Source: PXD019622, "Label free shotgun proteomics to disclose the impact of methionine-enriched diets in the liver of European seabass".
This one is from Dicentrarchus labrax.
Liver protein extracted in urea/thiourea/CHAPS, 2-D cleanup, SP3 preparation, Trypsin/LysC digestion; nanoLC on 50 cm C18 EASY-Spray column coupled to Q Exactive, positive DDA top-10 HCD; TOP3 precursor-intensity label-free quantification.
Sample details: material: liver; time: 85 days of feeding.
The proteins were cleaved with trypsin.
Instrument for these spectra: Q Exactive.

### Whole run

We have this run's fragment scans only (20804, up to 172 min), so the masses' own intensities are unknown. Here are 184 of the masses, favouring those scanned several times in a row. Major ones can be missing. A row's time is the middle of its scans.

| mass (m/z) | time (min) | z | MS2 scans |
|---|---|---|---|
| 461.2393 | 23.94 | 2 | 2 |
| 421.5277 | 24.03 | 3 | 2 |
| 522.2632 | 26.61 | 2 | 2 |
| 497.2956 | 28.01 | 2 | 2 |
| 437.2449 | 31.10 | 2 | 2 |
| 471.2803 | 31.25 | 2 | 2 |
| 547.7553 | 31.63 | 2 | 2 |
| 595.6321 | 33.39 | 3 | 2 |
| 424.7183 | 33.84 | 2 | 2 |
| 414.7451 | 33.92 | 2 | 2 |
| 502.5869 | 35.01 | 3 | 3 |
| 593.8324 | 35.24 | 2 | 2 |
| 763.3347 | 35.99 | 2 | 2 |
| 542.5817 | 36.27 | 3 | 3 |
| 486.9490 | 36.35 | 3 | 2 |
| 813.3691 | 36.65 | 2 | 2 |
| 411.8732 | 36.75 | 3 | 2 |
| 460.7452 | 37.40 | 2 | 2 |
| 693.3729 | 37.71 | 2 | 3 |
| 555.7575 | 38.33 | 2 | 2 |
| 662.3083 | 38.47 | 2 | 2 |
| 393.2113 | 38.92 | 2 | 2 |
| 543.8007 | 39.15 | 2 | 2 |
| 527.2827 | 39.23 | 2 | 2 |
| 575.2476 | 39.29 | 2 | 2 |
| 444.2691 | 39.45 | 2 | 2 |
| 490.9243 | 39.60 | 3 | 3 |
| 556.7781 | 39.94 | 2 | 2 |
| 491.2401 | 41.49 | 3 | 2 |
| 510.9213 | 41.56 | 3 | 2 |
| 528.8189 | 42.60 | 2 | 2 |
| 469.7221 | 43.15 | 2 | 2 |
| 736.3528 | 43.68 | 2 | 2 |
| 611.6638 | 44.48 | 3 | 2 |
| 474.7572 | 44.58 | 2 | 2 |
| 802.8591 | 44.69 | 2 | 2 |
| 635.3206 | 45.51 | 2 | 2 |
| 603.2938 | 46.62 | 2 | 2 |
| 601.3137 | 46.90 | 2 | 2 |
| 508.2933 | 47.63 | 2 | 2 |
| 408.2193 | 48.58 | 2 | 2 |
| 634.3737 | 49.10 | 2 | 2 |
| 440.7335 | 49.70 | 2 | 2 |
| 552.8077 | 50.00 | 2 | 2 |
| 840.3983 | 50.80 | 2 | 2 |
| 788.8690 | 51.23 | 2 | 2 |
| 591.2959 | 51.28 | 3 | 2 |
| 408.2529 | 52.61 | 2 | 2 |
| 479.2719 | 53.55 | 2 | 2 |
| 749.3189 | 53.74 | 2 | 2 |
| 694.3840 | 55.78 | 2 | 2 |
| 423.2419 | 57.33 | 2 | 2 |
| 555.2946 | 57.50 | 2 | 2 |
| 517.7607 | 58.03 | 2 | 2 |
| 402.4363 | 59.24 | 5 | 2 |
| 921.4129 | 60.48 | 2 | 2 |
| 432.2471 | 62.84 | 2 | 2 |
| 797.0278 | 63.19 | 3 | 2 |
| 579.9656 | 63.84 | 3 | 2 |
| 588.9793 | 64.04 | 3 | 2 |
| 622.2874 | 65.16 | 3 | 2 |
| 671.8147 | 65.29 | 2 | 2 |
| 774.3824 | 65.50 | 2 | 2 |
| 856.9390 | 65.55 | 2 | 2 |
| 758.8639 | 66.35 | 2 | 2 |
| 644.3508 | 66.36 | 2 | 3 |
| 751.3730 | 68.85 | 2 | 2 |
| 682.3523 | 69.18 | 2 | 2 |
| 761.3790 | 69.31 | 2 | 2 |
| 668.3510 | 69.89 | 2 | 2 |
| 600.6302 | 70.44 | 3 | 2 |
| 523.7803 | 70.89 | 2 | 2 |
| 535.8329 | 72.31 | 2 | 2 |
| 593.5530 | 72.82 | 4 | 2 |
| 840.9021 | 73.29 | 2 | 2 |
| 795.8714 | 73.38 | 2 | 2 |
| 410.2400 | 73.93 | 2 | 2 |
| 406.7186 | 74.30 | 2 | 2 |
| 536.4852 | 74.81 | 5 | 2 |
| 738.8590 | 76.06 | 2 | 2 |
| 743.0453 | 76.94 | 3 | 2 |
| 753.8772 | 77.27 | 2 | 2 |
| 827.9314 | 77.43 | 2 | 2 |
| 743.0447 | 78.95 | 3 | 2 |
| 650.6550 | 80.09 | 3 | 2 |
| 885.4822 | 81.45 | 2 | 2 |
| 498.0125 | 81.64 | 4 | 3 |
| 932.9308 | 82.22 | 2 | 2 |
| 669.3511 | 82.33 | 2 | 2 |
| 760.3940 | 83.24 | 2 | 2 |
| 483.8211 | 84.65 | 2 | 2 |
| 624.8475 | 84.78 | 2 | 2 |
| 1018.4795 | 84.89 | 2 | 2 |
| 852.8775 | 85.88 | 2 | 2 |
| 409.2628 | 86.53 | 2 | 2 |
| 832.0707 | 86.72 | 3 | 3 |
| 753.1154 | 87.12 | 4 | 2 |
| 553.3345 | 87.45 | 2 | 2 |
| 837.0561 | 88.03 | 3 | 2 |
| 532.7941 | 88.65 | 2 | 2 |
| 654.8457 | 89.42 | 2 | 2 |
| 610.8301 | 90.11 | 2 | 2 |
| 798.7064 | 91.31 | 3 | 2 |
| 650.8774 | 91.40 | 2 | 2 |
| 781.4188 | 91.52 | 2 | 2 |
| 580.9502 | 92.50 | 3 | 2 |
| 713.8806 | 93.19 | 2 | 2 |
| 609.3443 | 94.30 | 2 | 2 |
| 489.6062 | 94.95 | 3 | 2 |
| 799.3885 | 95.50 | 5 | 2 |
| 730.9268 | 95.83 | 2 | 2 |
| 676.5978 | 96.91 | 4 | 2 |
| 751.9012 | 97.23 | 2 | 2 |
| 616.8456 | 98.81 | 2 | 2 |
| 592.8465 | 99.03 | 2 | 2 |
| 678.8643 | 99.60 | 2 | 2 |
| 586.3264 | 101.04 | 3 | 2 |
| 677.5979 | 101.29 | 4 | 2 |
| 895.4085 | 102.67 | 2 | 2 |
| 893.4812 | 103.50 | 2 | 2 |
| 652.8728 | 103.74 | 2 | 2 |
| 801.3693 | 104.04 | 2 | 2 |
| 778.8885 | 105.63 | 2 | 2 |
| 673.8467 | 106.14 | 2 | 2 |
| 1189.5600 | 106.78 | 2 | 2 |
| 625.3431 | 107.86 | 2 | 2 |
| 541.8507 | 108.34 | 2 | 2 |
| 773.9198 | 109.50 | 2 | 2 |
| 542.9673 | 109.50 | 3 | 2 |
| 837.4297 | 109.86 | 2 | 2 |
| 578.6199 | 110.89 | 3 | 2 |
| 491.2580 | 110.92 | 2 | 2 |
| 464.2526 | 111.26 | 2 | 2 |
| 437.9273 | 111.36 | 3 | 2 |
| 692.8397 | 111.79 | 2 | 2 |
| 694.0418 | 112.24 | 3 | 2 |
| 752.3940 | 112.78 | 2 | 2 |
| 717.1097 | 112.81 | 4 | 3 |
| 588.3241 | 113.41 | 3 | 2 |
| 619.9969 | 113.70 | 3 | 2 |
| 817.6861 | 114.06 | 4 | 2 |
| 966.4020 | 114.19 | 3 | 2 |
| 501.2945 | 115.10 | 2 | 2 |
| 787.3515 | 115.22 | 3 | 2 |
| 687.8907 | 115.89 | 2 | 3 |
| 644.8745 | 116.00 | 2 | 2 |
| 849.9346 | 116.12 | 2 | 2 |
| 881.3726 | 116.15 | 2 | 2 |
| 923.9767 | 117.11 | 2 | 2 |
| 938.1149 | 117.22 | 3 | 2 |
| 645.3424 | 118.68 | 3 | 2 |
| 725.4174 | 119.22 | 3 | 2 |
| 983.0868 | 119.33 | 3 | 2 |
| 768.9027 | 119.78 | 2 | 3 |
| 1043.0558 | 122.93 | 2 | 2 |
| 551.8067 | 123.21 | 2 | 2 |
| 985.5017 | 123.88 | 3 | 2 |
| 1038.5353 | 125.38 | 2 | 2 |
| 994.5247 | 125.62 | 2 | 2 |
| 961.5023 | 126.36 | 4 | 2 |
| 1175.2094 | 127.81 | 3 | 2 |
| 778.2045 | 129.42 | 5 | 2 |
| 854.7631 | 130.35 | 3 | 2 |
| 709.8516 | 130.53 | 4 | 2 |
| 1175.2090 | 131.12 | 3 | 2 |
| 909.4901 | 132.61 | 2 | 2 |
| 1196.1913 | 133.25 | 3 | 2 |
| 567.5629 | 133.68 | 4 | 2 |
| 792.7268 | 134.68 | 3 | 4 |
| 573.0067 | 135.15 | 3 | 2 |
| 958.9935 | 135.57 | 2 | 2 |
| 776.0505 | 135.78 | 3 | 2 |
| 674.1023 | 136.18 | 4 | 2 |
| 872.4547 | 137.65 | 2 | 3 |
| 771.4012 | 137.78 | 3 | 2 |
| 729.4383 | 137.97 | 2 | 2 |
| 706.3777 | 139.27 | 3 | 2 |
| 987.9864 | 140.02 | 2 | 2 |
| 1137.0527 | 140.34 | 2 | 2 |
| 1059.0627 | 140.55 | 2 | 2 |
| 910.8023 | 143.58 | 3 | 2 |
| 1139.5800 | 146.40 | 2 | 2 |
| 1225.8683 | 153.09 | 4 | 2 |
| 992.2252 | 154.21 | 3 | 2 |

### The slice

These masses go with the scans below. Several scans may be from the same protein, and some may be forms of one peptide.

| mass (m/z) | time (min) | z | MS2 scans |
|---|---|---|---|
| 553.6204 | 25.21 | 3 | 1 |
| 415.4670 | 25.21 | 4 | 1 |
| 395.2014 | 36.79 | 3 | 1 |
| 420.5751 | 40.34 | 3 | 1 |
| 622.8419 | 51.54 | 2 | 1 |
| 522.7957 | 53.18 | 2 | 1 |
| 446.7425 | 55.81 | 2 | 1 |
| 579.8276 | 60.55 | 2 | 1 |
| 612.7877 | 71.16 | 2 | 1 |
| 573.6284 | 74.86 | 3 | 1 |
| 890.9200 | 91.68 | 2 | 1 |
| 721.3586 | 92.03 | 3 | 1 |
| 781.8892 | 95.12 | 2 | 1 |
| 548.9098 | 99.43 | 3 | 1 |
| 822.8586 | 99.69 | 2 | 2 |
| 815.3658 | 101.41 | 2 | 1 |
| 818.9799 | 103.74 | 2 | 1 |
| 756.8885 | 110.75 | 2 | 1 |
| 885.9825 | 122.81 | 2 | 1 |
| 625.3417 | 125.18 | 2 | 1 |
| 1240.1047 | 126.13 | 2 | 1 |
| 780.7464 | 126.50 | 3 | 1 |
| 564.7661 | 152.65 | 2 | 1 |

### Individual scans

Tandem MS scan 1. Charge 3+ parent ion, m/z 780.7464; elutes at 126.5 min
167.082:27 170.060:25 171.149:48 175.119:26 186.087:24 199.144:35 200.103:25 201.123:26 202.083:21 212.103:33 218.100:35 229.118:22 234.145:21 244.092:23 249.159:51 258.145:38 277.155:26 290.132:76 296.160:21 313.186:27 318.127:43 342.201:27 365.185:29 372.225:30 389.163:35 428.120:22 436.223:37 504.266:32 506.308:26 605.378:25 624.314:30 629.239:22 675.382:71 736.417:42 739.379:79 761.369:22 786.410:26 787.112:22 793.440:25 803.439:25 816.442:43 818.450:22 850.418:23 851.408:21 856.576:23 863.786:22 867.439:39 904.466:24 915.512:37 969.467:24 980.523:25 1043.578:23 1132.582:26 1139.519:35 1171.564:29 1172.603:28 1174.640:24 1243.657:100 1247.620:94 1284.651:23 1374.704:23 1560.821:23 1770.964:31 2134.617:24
Putative peptide: VVGLHVMGPNAGDILQGFVAAM[Oxidation]K - near certain, 99%
Peak labels:
1247.62	b13
739.38	y7
675.38	y7-CH4SO
171.15	a2
736.42	b7
867.44	y8
436.22	y4
199.14	b2
624.31	b13^2
372.23	y4-CH4SO
365.19	y3
342.20	int DIL
506.31	b5
605.38	b6
803.44	y8-CH4SO
980.52	y9
793.44	b8
244.09	int AGD
850.42	y8-NH3

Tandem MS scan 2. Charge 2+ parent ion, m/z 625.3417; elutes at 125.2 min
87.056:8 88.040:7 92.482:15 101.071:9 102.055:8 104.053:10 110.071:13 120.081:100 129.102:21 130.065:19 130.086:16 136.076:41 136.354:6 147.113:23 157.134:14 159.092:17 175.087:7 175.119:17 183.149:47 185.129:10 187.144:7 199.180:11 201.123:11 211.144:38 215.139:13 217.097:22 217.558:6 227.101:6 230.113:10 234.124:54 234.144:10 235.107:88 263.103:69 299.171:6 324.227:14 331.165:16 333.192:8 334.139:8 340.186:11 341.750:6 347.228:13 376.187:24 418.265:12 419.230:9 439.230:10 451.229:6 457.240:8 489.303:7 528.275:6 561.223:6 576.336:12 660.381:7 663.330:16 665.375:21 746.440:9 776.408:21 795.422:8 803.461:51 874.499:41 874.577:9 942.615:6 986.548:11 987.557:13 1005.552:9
Putative peptide: DFLAGGISAAISK - near certain, 99%
Peak labels:
120.08	imm F
235.11	a2
263.10	b2
803.46	y9
874.50	y10
376.19	b3
147.11	y1
129.10	y1-H2O
130.09	y1-NH3
157.13	int LA-CO
347.23	y3
418.27	y4
576.34	y6
201.12	int IS
234.14	y2
230.11	int SAA
185.13	int LA
746.44	y8
489.30	y5
88.04	a1
299.17	int LAGG

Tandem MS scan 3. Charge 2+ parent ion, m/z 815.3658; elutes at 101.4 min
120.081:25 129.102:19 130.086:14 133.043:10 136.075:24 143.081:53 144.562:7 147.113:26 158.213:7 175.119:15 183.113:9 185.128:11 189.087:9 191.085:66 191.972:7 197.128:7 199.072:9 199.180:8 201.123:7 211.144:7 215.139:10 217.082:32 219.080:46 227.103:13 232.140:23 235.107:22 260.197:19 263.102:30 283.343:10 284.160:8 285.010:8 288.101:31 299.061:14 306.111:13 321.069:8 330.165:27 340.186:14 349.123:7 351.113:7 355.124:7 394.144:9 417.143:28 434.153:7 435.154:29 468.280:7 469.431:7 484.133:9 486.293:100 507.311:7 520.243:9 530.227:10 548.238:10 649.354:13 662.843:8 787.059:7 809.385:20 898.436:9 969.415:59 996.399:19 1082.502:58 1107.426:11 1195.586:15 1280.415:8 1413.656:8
Putative peptide: SMSEILC[Carbamidomethyl]C[Carbamidomethyl]YPELK - near certain, 99%
Peak labels:
486.29	y4
191.09	a2
969.42	y7
1082.50	y8
219.08	b2
217.08	int SE
288.10	b3-H2O
435.15	b4
417.14	b4-H2O
330.17	int SEI
147.11	y1
136.08	imm Y
809.39	y6
129.10	y1-H2O
260.20	y2
1195.59	y9
340.19	int PEL
130.09	y1-NH3
227.10	int PE
306.11	b3
649.35	y5
530.23	b5-H2O
548.24	b5
133.04	imm C(cam)
520.24	a5
484.13	int C[Carbamidomethyl]C[Carbamidomethyl]Y
199.07	int SE-H2O
189.09	int SE-CO
321.07	int C[Carbamidomethyl]C[Carbamidomethyl]
468.28	y4-H2O
434.15	int LC[Carbamidomethyl]C[Carbamidomethyl]

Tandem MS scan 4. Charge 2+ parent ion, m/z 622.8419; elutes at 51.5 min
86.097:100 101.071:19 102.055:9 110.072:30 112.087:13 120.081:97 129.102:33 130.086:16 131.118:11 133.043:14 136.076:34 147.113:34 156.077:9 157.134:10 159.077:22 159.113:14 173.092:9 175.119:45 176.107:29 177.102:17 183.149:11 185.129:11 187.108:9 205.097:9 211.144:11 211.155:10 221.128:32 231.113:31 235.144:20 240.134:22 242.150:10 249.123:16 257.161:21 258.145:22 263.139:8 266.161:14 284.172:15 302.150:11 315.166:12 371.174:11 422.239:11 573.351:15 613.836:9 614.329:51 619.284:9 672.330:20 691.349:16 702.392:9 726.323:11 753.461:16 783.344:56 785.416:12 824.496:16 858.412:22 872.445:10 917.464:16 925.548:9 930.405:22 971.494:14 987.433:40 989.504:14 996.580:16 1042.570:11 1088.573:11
Putative peptide: RVTGEEWLVR - near certain, 99%
Peak labels:
86.10	imm L/I
614.33	precursor-NH3^2
175.12	y1
858.41	b7
257.16	y2-NH3
672.33	b6
573.35	y4
971.49	b8
989.50	y8
112.09	imm R-NH3
1088.57	y9
102.06	imm E
702.39	y5
613.84	precursor-H2O^2
263.14	b5-H2O^2
Likely co-fragmented peptide: ASVGFGGSC[Carbamidomethyl]FQK [z=2] - y1 147.11, b2 159.08, b3 258.15, b4 315.17, y3 422.24, y6 726.32, y7 783.34, y9 987.43

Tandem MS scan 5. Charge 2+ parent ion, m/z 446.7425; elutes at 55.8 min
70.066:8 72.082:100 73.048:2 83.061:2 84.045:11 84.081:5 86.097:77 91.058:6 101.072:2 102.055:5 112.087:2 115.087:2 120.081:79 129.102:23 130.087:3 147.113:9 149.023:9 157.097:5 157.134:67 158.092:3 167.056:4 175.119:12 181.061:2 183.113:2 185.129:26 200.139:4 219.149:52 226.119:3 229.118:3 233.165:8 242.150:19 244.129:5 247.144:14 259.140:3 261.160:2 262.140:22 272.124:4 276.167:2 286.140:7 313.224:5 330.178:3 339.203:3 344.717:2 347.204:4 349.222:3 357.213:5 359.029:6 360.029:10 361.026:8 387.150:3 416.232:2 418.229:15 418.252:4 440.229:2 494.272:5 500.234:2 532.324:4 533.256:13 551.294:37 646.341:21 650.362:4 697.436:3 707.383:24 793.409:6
Putative peptide: VFLDGVDK - near certain, 99%
Peak labels:
72.08	imm V
120.08	imm F
86.10	imm L/I
219.15	a2
129.10	y1-H2O
262.14	y2
646.34	y6
418.23	y4
247.14	b2
533.26	y5
147.11	y1
233.17	int FL-CO
286.14	int LDG
793.41	y7
84.08	imm K-NH3
157.10	int GV
244.13	y2-H2O
272.12	int DGV
387.15	int DGVD
229.12	int LD
130.09	y1-NH3
261.16	int FL
Likely co-fragmented peptide: AIGVGFATR [z=2] - y1 175.12, b2 185.13, b3 242.15, y2 276.17, y3 347.20, y4 494.27, y5 551.29, y6 650.36, y7 707.38

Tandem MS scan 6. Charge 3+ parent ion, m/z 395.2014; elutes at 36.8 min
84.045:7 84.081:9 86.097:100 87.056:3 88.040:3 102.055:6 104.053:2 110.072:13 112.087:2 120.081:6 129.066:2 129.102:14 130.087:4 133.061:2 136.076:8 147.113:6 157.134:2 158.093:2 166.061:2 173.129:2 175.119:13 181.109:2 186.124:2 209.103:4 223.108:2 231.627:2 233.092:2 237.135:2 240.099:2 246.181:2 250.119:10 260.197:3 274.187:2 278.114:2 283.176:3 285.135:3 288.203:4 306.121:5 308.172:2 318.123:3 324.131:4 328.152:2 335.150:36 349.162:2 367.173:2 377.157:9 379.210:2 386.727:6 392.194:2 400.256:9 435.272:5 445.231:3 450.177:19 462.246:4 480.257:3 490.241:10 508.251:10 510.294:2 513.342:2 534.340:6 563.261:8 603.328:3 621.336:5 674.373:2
Putative peptide: EGHALLIDC[Carbamidomethyl]R - near certain, 99%
Peak labels:
86.10	imm L/I
335.15	y2
450.18	y3
110.07	imm H
175.12	y1
508.25	b5
490.24	b5-H2O
377.16	b4-H2O
563.26	y4
84.05	imm E-H2O
102.06	a1
435.27	int HALL
306.12	b3-H2O
621.34	b6
209.10	int HA
324.13	b3
318.12	y2-NH3
603.33	b6-H2O
88.04	imm D
480.26	a5
158.09	y1-NH3
181.11	int HA-CO
112.09	imm R-NH3
379.21	int GHAL

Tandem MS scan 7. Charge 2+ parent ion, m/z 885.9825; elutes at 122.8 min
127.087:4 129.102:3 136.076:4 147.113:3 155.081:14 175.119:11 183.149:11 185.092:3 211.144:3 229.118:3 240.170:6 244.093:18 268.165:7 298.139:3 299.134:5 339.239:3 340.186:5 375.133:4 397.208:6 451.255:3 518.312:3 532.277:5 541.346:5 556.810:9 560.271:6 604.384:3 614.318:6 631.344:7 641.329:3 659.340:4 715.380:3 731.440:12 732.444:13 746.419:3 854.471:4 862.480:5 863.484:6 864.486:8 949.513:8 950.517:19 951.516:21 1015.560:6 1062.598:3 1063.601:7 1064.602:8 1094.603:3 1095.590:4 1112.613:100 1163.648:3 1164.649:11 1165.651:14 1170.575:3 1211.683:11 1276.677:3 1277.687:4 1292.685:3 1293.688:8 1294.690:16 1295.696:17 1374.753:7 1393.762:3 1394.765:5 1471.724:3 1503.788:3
Putative peptide: GPIEYVPPATVEVMLR - very likely, 90%
Peak labels:
1112.61	y10
155.08	b2
175.12	y1
1211.68	y11
183.15	int PI-CO
556.81	y10^2
268.17	b3
1374.75	y12
631.34	a6
1015.56	y9
240.17	a3
560.27	b5
397.21	b4
532.28	a5
340.19	int PIE
1095.59	y10-NH3
127.09	a2
659.34	b6
136.08	imm Y
641.33	b6-H2O
211.14	int PI
1094.60	y10-H2O
229.12	int VE
518.31	y4
746.42	y6
1503.79	y13

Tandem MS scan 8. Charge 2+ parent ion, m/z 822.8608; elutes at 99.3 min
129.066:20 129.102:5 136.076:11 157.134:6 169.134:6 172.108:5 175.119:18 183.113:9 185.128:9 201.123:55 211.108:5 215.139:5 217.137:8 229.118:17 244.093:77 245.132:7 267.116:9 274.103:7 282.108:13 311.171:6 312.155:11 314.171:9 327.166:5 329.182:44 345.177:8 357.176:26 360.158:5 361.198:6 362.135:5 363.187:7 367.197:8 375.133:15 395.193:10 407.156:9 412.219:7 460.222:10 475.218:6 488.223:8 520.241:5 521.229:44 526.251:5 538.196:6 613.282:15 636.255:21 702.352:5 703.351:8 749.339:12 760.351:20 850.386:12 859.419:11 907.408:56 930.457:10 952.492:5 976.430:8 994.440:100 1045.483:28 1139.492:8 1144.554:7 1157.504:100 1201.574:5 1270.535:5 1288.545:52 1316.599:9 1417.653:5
Putative peptide: GADIMYSGTIDC[Carbamidomethyl]WR - near certain, 99%
Peak labels:
1157.50	y9
994.44	y8
244.09	b3
907.41	y7
201.12	int DI-CO
1288.55	y10
521.23	y3
329.18	a4
357.18	b4
636.26	y4
129.07	b2
175.12	y1
229.12	int DI
749.34	y5
850.39	y6
136.08	imm Y
976.43	y8-H2O
217.14	int IM-CO
1139.49	y9-H2O
245.13	int IM
361.20	y2
360.16	int DIM
1270.54	y10-H2O
215.14	int TI

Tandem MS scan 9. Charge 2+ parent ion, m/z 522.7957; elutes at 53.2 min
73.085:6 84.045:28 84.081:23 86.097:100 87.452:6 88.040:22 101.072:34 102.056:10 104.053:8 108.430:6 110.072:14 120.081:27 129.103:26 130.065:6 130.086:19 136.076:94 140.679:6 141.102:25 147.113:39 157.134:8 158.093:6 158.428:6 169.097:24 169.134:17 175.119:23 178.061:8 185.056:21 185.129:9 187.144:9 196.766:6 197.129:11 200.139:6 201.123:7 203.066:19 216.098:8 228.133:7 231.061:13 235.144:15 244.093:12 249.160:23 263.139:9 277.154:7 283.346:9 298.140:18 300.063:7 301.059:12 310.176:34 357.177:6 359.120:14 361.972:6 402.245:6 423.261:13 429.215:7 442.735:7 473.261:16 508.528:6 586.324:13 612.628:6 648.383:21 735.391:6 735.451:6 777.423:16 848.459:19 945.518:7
Putative peptide: VPAEFVVQR - near certain, 99%
Peak labels:
101.07	imm Q
84.05	imm E-H2O
120.08	imm F
175.12	y1
648.38	y5
848.46	y7
169.13	a2
473.26	y8^2
777.42	y6
197.13	b2
102.06	imm E
945.52	y8
158.09	y1-NH3
402.25	y3

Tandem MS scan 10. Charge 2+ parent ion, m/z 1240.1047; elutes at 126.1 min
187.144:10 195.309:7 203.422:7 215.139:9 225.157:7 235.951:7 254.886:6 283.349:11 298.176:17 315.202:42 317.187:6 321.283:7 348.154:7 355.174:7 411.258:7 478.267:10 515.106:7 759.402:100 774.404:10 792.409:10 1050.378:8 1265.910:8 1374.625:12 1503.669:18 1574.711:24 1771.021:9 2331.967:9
Putative peptide: TLTLTDFLAEDSGGNNAPPSYPAK - very likely, 90%
Peak labels:
759.40	y7
315.20	y3
1574.71	y16
1503.67	y15
298.18	b3-H2O
1374.63	y14
478.27	y4
774.40	b7-H2O
792.41	b7
187.14	a2
215.14	b2
411.26	b4-H2O
348.15	int PSY

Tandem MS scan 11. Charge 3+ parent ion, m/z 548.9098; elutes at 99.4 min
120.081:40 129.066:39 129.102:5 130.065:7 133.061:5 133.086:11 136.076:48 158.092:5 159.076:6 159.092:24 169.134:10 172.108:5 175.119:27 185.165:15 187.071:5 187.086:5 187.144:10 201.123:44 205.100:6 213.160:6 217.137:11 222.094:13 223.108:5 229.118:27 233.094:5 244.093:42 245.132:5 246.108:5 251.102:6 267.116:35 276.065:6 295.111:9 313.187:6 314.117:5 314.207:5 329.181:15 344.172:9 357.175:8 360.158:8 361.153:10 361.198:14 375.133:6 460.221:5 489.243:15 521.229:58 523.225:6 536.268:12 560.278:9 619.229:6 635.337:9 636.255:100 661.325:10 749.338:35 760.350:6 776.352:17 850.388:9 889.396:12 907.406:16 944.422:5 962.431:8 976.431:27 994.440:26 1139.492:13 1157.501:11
The same neutral mass as scan 8, in a different charge state and at about the same time. Shared peaks include that scan's y2, y3, y4, y5, y6, y7, y8 and y9.
Putative peptide: GADIMYSGTIDC[Carbamidomethyl]WR - near certain, 99%
Peak labels:
636.26	y4
521.23	y3
136.08	imm Y
201.12	int DI-CO
244.09	b3
129.07	b2
749.34	y5
267.12	int MY-CO
175.12	y1
229.12	int DI
976.43	y8-H2O
994.44	y8
159.09	imm W
907.41	y7
329.18	a4
361.20	y2
1139.49	y9-H2O
889.40	y7-H2O
217.14	int IM-CO
1157.50	y9
295.11	int MY
344.17	y2-NH3
850.39	y6
357.18	b4
360.16	int DIM
159.08	int GT
619.23	y4-NH3
251.10	int YS
523.23	int DIMY
276.07	int DC[Carbamidomethyl]
158.09	y1-NH3
223.11	int YS-CO
245.13	int IM
246.11	int SGT
187.07	int AD

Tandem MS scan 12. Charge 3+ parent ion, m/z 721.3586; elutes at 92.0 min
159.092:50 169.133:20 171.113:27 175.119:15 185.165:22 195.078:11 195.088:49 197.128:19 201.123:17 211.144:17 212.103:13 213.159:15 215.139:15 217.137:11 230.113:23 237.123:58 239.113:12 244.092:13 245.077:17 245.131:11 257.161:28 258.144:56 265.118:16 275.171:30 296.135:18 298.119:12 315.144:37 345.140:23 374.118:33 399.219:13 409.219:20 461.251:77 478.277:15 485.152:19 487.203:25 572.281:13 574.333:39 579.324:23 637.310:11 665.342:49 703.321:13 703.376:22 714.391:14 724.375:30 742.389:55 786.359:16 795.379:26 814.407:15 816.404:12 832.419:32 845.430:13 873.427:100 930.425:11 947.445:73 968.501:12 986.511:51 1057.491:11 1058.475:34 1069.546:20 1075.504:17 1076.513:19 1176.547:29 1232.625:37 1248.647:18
Putative peptide: AVIGHTYMLTQDEELWQK - near certain, 99%
Peak labels:
873.43	b8
461.25	y3
947.45	y7
237.12	int TY-CO
258.14	y2-NH3
742.39	b7
986.51	b9
159.09	imm W
195.09	int GH
574.33	y4
315.14	int WQ
1058.48	y8-NH3
374.12	int DEE
832.42	y6
275.17	y2
724.38	b7-H2O
1176.55	y9
257.16	y2-H2O
171.11	b2
487.20	int DEEL
230.11	int TQ
345.14	int TQD
579.32	b6
703.38	y5
185.17	int VI-CO
409.22	int IGHT
1069.55	b10-H2O
197.13	int LT-H2O
1076.51	y8 13C
296.14	int GHT
245.08	int DE
1075.50	y8
265.12	int TY
786.36	b14-NH3^2
213.16	int VI
478.28	b5
215.14	int LT
814.41	y6-H2O
714.39	a7
845.43	a8
244.09	int QD
212.10	int TQ-H2O
968.50	b9-H2O
239.11	int HT
217.14	int ML-CO
1057.49	y8-H2O
245.13	int ML
930.43	y7-NH3

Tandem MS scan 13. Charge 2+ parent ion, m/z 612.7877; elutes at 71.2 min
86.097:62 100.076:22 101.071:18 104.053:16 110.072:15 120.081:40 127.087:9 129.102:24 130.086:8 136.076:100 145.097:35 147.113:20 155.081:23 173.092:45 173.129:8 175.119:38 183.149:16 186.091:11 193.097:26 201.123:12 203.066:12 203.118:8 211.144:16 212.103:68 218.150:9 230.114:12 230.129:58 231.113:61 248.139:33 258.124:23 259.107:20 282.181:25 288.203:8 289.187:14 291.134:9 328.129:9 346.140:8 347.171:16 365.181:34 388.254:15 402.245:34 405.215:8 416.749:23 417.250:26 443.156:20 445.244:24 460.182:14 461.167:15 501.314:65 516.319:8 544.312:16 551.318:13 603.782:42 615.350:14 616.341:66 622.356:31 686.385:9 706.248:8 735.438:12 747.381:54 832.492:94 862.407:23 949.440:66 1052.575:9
Putative peptide: QFSDMDVNLR - near certain, 99%
Peak labels:
949.44	y8
616.34	y5
501.31	y4
86.10	imm L/I
747.38	y6
603.78	precursor-H2O^2
120.08	imm F
175.12	y1
402.25	y3
248.14	a2
862.41	y7
258.12	b2-H2O
259.11	b2-NH3
101.07	a1
104.05	imm M
461.17	b4-NH3
460.18	b4-H2O
288.20	y2
346.14	b3-NH3
706.25	b6-H2O

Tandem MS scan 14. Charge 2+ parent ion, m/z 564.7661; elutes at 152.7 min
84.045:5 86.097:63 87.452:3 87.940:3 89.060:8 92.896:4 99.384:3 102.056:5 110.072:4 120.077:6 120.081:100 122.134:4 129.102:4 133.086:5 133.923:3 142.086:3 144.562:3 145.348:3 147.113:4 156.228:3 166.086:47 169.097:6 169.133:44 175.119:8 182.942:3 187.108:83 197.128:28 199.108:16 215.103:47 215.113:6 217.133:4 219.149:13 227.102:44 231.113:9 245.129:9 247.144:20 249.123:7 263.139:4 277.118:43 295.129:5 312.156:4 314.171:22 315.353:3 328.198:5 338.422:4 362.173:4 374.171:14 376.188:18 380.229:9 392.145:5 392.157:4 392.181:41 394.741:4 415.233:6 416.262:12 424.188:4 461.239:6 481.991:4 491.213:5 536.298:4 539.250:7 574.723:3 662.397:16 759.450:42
Putative peptide: DVVFEFPEF - near certain, 99%
Peak labels:
120.08	imm F
187.11	a2
215.10	b2
166.09	y1
227.10	int PE
277.12	y2-H2O
392.18	y3
314.17	b3
247.14	int VF
376.19	int VFE
199.11	int PE-CO
374.17	y3-H2O
219.15	int VF-CO
245.13	int FP
539.25	y4
461.24	b4
102.06	imm E
84.05	imm E-H2O
295.13	y2
217.13	int FP-CO
424.19	int FEF

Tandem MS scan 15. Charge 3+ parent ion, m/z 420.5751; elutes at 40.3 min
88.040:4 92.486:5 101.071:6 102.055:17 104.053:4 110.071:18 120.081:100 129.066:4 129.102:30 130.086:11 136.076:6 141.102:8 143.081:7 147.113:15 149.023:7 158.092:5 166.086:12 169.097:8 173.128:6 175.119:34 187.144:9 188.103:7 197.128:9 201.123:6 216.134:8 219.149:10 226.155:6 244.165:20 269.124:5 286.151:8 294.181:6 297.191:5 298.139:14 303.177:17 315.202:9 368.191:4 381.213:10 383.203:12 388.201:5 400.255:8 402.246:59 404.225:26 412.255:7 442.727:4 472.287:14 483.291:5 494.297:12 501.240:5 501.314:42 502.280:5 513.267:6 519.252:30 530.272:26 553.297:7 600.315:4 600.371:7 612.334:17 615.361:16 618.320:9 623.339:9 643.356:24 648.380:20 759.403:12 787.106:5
Against scan 9, the neutral mass is about 215.13 Da heavier. Recurring here: scan 9's y1, y3 and y5. Moved by the same mass: that scan's b2 to 412.26 (b4 here).
Putative peptide: SKVPAEFVVQR - near certain, 99%
Peak labels:
120.08	imm F
402.25	y3
501.31	y4
175.12	y1
648.38	y5
612.33	b6
102.06	imm E
303.18	y2
298.14	int PAE
759.40	b7
315.20	b3
197.13	int VP
286.15	y2-NH3
169.10	int PA
141.10	int PA-CO
216.13	b2
412.26	b4
101.07	imm Q
483.29	b5
297.19	b3-H2O
158.09	y1-NH3
Likely co-fragmented peptide: RPEFIVDGATR [z=3] - b3 383.20, y4 404.23, y5 519.25, b4 530.27, y6 618.32, b5 643.36

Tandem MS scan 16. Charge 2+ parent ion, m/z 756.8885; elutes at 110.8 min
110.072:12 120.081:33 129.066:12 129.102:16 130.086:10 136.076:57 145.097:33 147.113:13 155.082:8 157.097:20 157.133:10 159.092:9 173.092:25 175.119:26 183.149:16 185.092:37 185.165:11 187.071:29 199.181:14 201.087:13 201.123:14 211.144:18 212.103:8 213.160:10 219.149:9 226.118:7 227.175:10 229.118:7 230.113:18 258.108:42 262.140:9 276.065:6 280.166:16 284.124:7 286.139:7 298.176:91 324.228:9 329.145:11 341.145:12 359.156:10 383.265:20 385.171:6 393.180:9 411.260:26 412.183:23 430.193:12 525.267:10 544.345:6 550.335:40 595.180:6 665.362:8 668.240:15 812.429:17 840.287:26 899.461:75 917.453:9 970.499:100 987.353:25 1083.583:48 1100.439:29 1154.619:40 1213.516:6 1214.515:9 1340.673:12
Putative peptide: TAGEALASFDYIVR - near certain, 99%
Peak labels:
970.50	y8
899.46	y7
136.08	imm Y
1083.58	y9
258.11	int AGE
550.34	y4
1154.62	y10
120.08	imm F
145.10	a2
187.07	int GE
175.12	y1
173.09	b2
412.18	b5-H2O
230.11	b3
812.43	y6
201.09	int EA
1340.67	y12
341.15	b4-H2O
129.07	int AG
430.19	b5
185.17	int IV-CO
329.15	int AGEA
359.16	b4
525.27	b6-H2O
213.16	int IV
212.10	b3-H2O
155.08	b2-H2O
665.36	y5
Likely co-fragmented peptide: SPLIIFGDC[Carbamidomethyl]DMDK [z=2] - y1 147.11, b2 185.09, y2 262.14, b3 298.18, y3 393.18, b4 411.26, y5 668.24, y7 840.29, y8 987.35, y9 1100.44, y10 1213.52

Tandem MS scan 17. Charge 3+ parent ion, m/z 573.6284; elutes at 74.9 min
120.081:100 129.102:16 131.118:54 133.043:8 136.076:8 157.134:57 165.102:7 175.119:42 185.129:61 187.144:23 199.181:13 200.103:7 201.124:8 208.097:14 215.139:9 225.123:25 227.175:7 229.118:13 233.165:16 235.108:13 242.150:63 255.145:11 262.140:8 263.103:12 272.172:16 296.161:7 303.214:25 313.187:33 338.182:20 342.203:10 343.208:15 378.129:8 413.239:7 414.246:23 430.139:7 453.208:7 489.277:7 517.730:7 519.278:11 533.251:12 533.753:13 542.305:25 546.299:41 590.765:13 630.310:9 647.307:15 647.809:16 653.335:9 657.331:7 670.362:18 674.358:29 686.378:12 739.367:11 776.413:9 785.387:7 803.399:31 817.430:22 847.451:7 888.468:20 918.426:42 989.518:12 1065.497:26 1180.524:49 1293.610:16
Putative peptide: LQALLDFDEQGGEKR - near certain, 99%
Peak labels:
120.08	imm F
242.15	b2
185.13	int AL
157.13	int AL-CO
1180.52	y10
175.12	y1
918.43	y8
546.30	y5
313.19	b3
803.40	y7
674.36	y6
1065.50	y9
303.21	y2
225.12	b2-NH3
414.25	y3-H2O
1293.61	y11
647.81	y11^2 13C
647.31	y11^2
229.12	int LD
235.11	int DF-CO
533.75	y9^2 13C
199.18	int LL-CO
590.77	y10^2
263.10	int DF
533.25	y9^2
739.37	y13^2
342.20	int LLD
201.12	int LD-CO
378.13	int DFD
227.18	int LL
296.16	b3-NH3
489.28	y4
413.24	int ALLD
785.39	y7-H2O
200.10	int QA
657.33	y6-NH3

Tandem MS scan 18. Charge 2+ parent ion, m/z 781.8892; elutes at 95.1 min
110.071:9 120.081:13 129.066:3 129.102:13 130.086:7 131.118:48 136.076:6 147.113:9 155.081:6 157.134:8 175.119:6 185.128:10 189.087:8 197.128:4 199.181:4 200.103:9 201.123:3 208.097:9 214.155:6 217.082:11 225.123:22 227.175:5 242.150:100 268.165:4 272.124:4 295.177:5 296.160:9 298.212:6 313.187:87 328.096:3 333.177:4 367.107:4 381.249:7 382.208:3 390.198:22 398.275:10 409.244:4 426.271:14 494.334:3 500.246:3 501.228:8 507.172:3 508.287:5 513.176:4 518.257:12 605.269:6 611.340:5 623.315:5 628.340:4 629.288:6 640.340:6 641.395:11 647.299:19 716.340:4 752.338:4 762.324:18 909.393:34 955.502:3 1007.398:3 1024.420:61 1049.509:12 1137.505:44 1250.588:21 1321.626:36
Compared with scan 17, the neutral mass is about 156.10 Da lighter. Shared peaks include that scan's b2 and b3. Moved by the same mass: that scan's y2 to 147.11 (y1 here), y4 to 333.18 (y3 here), y5 to 390.20 (y4 here), y6 to 518.26 (y5 here), y7 to 647.30 (y6 here).
Putative peptide: LQALLDFDEQGGEK - near certain, 99%
Peak labels:
242.15	b2
313.19	b3
1024.42	y9
1137.51	y10
1321.63	y12
909.39	y8
225.12	b2-NH3
390.20	y4
1250.59	y11
647.30	y6
762.32	y7
426.27	b4
129.10	y1-H2O
120.08	imm F
518.26	y5
398.28	a4
185.13	int AL
147.11	y1
200.10	int QA
296.16	b3-NH3
157.13	int AL-CO
501.23	y5-NH3
130.09	y1-NH3
629.29	y6-H2O
214.16	a2
298.21	int ALL
295.18	b3-H2O
227.18	int LL
409.24	b4-NH3
333.18	y3
199.18	int LL-CO
716.34	y13-H2O^2
1007.40	y9-NH3
507.17	int DFDE
500.25	y5-H2O

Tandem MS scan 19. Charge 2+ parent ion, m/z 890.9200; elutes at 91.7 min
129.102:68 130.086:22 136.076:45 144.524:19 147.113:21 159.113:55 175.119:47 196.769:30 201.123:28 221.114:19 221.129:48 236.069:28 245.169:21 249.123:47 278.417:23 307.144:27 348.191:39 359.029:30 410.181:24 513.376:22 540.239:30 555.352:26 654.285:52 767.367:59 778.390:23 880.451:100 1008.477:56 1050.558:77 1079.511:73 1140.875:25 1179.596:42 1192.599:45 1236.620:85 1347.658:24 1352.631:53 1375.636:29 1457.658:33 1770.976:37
Putative peptide: SVDDQGEGLLLNSYDR - near certain, 99%
Peak labels:
880.45	y7
1236.62	y11
1050.56	y9
767.37	y6
159.11	a2
654.29	y5
175.12	y1
136.08	imm Y
1179.60	y10
540.24	y4
1347.66	y12-NH3

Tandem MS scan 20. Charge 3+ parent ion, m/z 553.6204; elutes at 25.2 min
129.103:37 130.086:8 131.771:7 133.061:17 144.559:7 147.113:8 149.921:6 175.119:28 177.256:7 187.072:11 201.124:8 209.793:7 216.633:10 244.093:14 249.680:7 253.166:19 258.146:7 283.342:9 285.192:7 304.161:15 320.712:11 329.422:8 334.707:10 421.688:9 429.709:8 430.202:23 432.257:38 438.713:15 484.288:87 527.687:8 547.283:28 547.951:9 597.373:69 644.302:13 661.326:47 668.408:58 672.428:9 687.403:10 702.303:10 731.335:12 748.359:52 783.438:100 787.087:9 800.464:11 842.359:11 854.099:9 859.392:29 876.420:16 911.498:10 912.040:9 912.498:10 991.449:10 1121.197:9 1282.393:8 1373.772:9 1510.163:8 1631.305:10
Putative peptide: IRVDIADQSNDKER - near certain, 99%
Peak labels:
783.44	b7
484.29	b4
597.37	b5
668.41	b6
748.36	y6
661.33	y5
432.26	y3
859.39	y7-NH3
547.28	y4
175.12	y1
430.20	y7-NH3^2
253.17	b2-NH3
876.42	y7
304.16	y2
438.71	y7^2
244.09	int DQ
644.30	y5-NH3
731.34	y6-NH3
187.07	int AD
912.50	b8 13C
991.45	y8
216.63	y3^2
911.50	b8
334.71	b6^2
547.95	precursor-NH3^3
429.71	y7-H2O^2
258.15	int KE

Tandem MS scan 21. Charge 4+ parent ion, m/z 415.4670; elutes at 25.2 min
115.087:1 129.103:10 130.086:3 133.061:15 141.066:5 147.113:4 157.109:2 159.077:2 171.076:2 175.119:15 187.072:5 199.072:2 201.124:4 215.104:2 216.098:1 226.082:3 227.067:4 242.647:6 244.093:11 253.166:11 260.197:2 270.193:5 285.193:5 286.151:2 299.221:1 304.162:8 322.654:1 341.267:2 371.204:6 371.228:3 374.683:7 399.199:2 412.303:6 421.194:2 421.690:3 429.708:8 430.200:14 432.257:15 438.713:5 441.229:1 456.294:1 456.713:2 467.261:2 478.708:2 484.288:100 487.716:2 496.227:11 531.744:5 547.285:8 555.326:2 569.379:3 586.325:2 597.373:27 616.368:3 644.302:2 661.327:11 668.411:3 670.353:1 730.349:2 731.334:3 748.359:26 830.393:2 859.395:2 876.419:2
The same neutral mass as scan 20, in a different charge state and at about the same time. The peaks in common include scan 20's y1, y2, y3, y4, y5, y6, y7 and y7^2.
Putative peptide: IRVDIADQSNDKER - near certain, 99%
Peak labels:
484.29	b4
597.37	b5
748.36	y6
432.26	y3
175.12	y1
430.20	y7-NH3^2
244.09	int DQ
253.17	b2-NH3
661.33	y5
496.23	y8^2
547.29	y4
429.71	y7-H2O^2
304.16	y2
374.68	y6^2
242.65	b4^2
371.20	int RVD
187.07	int AD
438.71	y7^2
270.19	b2
531.74	y9^2
731.33	y6-NH3
668.41	b6
569.38	a5
730.35	y6-H2O
859.40	y7-NH3
159.08	int AD-CO
467.26	b4-NH3
215.10	int VD
876.42	y7
644.30	y5-NH3
157.11	y1-H2O
341.27	a3
286.15	y2-H2O
487.72	y8-NH3^2
216.10	int QS
322.65	y5-NH3^2
456.29	a4

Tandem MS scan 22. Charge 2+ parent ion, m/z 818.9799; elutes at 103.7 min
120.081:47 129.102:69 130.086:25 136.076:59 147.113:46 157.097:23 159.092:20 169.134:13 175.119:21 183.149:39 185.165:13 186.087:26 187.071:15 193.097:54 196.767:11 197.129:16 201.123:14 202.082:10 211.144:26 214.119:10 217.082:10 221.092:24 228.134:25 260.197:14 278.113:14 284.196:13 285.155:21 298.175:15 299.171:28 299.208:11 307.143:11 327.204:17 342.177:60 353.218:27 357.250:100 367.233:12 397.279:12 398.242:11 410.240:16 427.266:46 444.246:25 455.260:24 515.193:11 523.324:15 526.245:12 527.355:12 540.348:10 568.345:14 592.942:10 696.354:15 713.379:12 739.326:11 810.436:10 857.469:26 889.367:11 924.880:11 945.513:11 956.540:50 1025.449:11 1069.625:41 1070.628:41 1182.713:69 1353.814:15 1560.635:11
Putative peptide: GVQGIIIVNSEGIPIK - very likely, 90%
Peak labels:
357.25	y3
1182.71	y11
129.10	a2
342.18	b4
956.54	y9
147.11	y1
427.27	a5
1070.63	y10 13C
1069.63	y10
299.17	int QGI
857.47	y8
130.09	y1-NH3
455.26	b5
157.10	b2
285.16	b3
327.20	int IVN
568.35	b6
260.20	y2
284.20	int GII
527.36	y5
397.28	int GIII
398.24	int VQGI
540.35	a6

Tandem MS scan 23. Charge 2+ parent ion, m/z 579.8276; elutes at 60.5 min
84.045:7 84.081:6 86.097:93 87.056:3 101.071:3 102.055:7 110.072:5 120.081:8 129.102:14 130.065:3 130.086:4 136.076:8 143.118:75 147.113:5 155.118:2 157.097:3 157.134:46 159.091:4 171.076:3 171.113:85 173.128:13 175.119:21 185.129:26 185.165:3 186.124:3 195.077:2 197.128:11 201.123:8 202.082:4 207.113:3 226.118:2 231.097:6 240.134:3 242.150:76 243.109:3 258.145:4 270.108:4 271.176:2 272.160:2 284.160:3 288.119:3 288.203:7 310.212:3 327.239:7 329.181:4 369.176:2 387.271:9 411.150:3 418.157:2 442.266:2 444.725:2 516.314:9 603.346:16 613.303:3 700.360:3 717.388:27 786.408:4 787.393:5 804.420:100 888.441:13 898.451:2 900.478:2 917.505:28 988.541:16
Putative peptide: GLALSNSEVIR - near certain, 99%
Peak labels:
804.42	y7
86.10	imm L/I
171.11	b2
242.15	b3
143.12	a2
157.13	int LA-CO
917.51	y8
717.39	y6
185.13	int LA
175.12	y1
603.35	y5
988.54	y9
173.13	int LS-CO
516.31	y4
387.27	y3
201.12	int LS
84.05	imm E-H2O
102.06	imm E
288.20	y2
787.39	y7-NH3
202.08	int SN
786.41	y7-H2O
700.36	y6-NH3
87.06	imm N
900.48	y8-NH3
271.18	y2-NH3
418.16	int SNSE
272.16	int ALS
442.27	b5

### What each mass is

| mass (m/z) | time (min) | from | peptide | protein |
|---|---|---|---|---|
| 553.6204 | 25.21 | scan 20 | IRVDIADQSNDKER | EIF4BB |
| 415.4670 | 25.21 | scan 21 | IRVDIADQSNDKER | EIF4BB |
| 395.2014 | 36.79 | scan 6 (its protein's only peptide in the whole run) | EGHALLIDC[Carbamidomethyl]R | galk1 (rests on one peptide) |
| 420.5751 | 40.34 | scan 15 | SKVPAEFVVQR | mogs |
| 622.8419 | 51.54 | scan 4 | RVTGEEWLVR | mvp |
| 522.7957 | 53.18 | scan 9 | VPAEFVVQR | mogs |
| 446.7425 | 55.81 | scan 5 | VFLDGVDK | si:dkey-251i10.1 |
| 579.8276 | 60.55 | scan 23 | GLALSNSEVIR | uchl5 |
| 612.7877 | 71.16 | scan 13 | QFSDMDVNLR | mogs |
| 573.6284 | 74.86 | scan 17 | LQALLDFDEQGGEKR | mvp |
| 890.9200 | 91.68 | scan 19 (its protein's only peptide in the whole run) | SVDDQGEGLLLNSYDR | Phosphatidylinositol 5-phosphate 4-kinase type-2 gamma (A0A8C4IMA5) (rests on one peptide) |
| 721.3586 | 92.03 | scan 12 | AVIGHTYMLTQDEELWQK | mvp |
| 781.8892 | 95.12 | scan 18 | LQALLDFDEQGGEK | mvp |
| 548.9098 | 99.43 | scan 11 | GADIMYSGTIDC[Carbamidomethyl]WR | si:dkey-251i10.1 |
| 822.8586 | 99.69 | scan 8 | GADIMYSGTIDC[Carbamidomethyl]WR | si:dkey-251i10.1 |
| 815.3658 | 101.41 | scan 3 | SMSEILC[Carbamidomethyl]C[Carbamidomethyl]YPELK | ptgesl |
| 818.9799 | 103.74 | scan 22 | GVQGIIIVNSEGIPIK | dynlrb1 |
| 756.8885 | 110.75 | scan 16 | TAGEALASFDYIVR | ptgesl |
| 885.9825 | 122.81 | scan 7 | GPIEYVPPATVEVMLR | mvp |
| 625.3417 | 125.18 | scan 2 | DFLAGGISAAISK | si:dkey-251i10.1 |
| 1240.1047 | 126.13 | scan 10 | TLTLTDFLAEDSGGNNAPPSYPAK | EIF4BB |
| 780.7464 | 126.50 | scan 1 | VVGLHVMGPNAGDILQGFVAAM[Oxidation]K | Thioredoxin reductase 1, cytoplasmic (A0A8P4K6V0) |
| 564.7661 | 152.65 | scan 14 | DVVFEFPEF | rps7 |

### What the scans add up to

- Scans 2, 5, 8 and 11: 3 peptides of ADP/ATP translocase (si:dkey-251i10.1, A0A8P4FVG4). These scans cover residues 13-25, 100-107 and 248-261 of its 300 residues.
- Scans 3 and 16: 2 peptides of Prostaglandin E synthase 2 (ptgesl, A0A8P4KF70). These scans cover residues 183-195 and 255-268 of its 379 residues.
- Scans 4, 7, 12, 17 and 18: 5 peptides of Major vault protein (mvp, A0A8C4DMN4). These scans cover residues 136-150, 203-212, 396-411 and 435-452 of its 883 residues.
- Scans 9, 13 and 15: 3 peptides of Mannosyl-oligosaccharide glucosidase (mogs, A0A8C4EEN3). These scans cover residues 123-132 and 486-496 of its 845 residues.
- Scans 10, 20 and 21: 2 peptides of Eukaryotic translation initiation factor 4B (EIF4BB, E6ZFG9). These scans cover residues 27-50 and 179-192 of its 637 residues.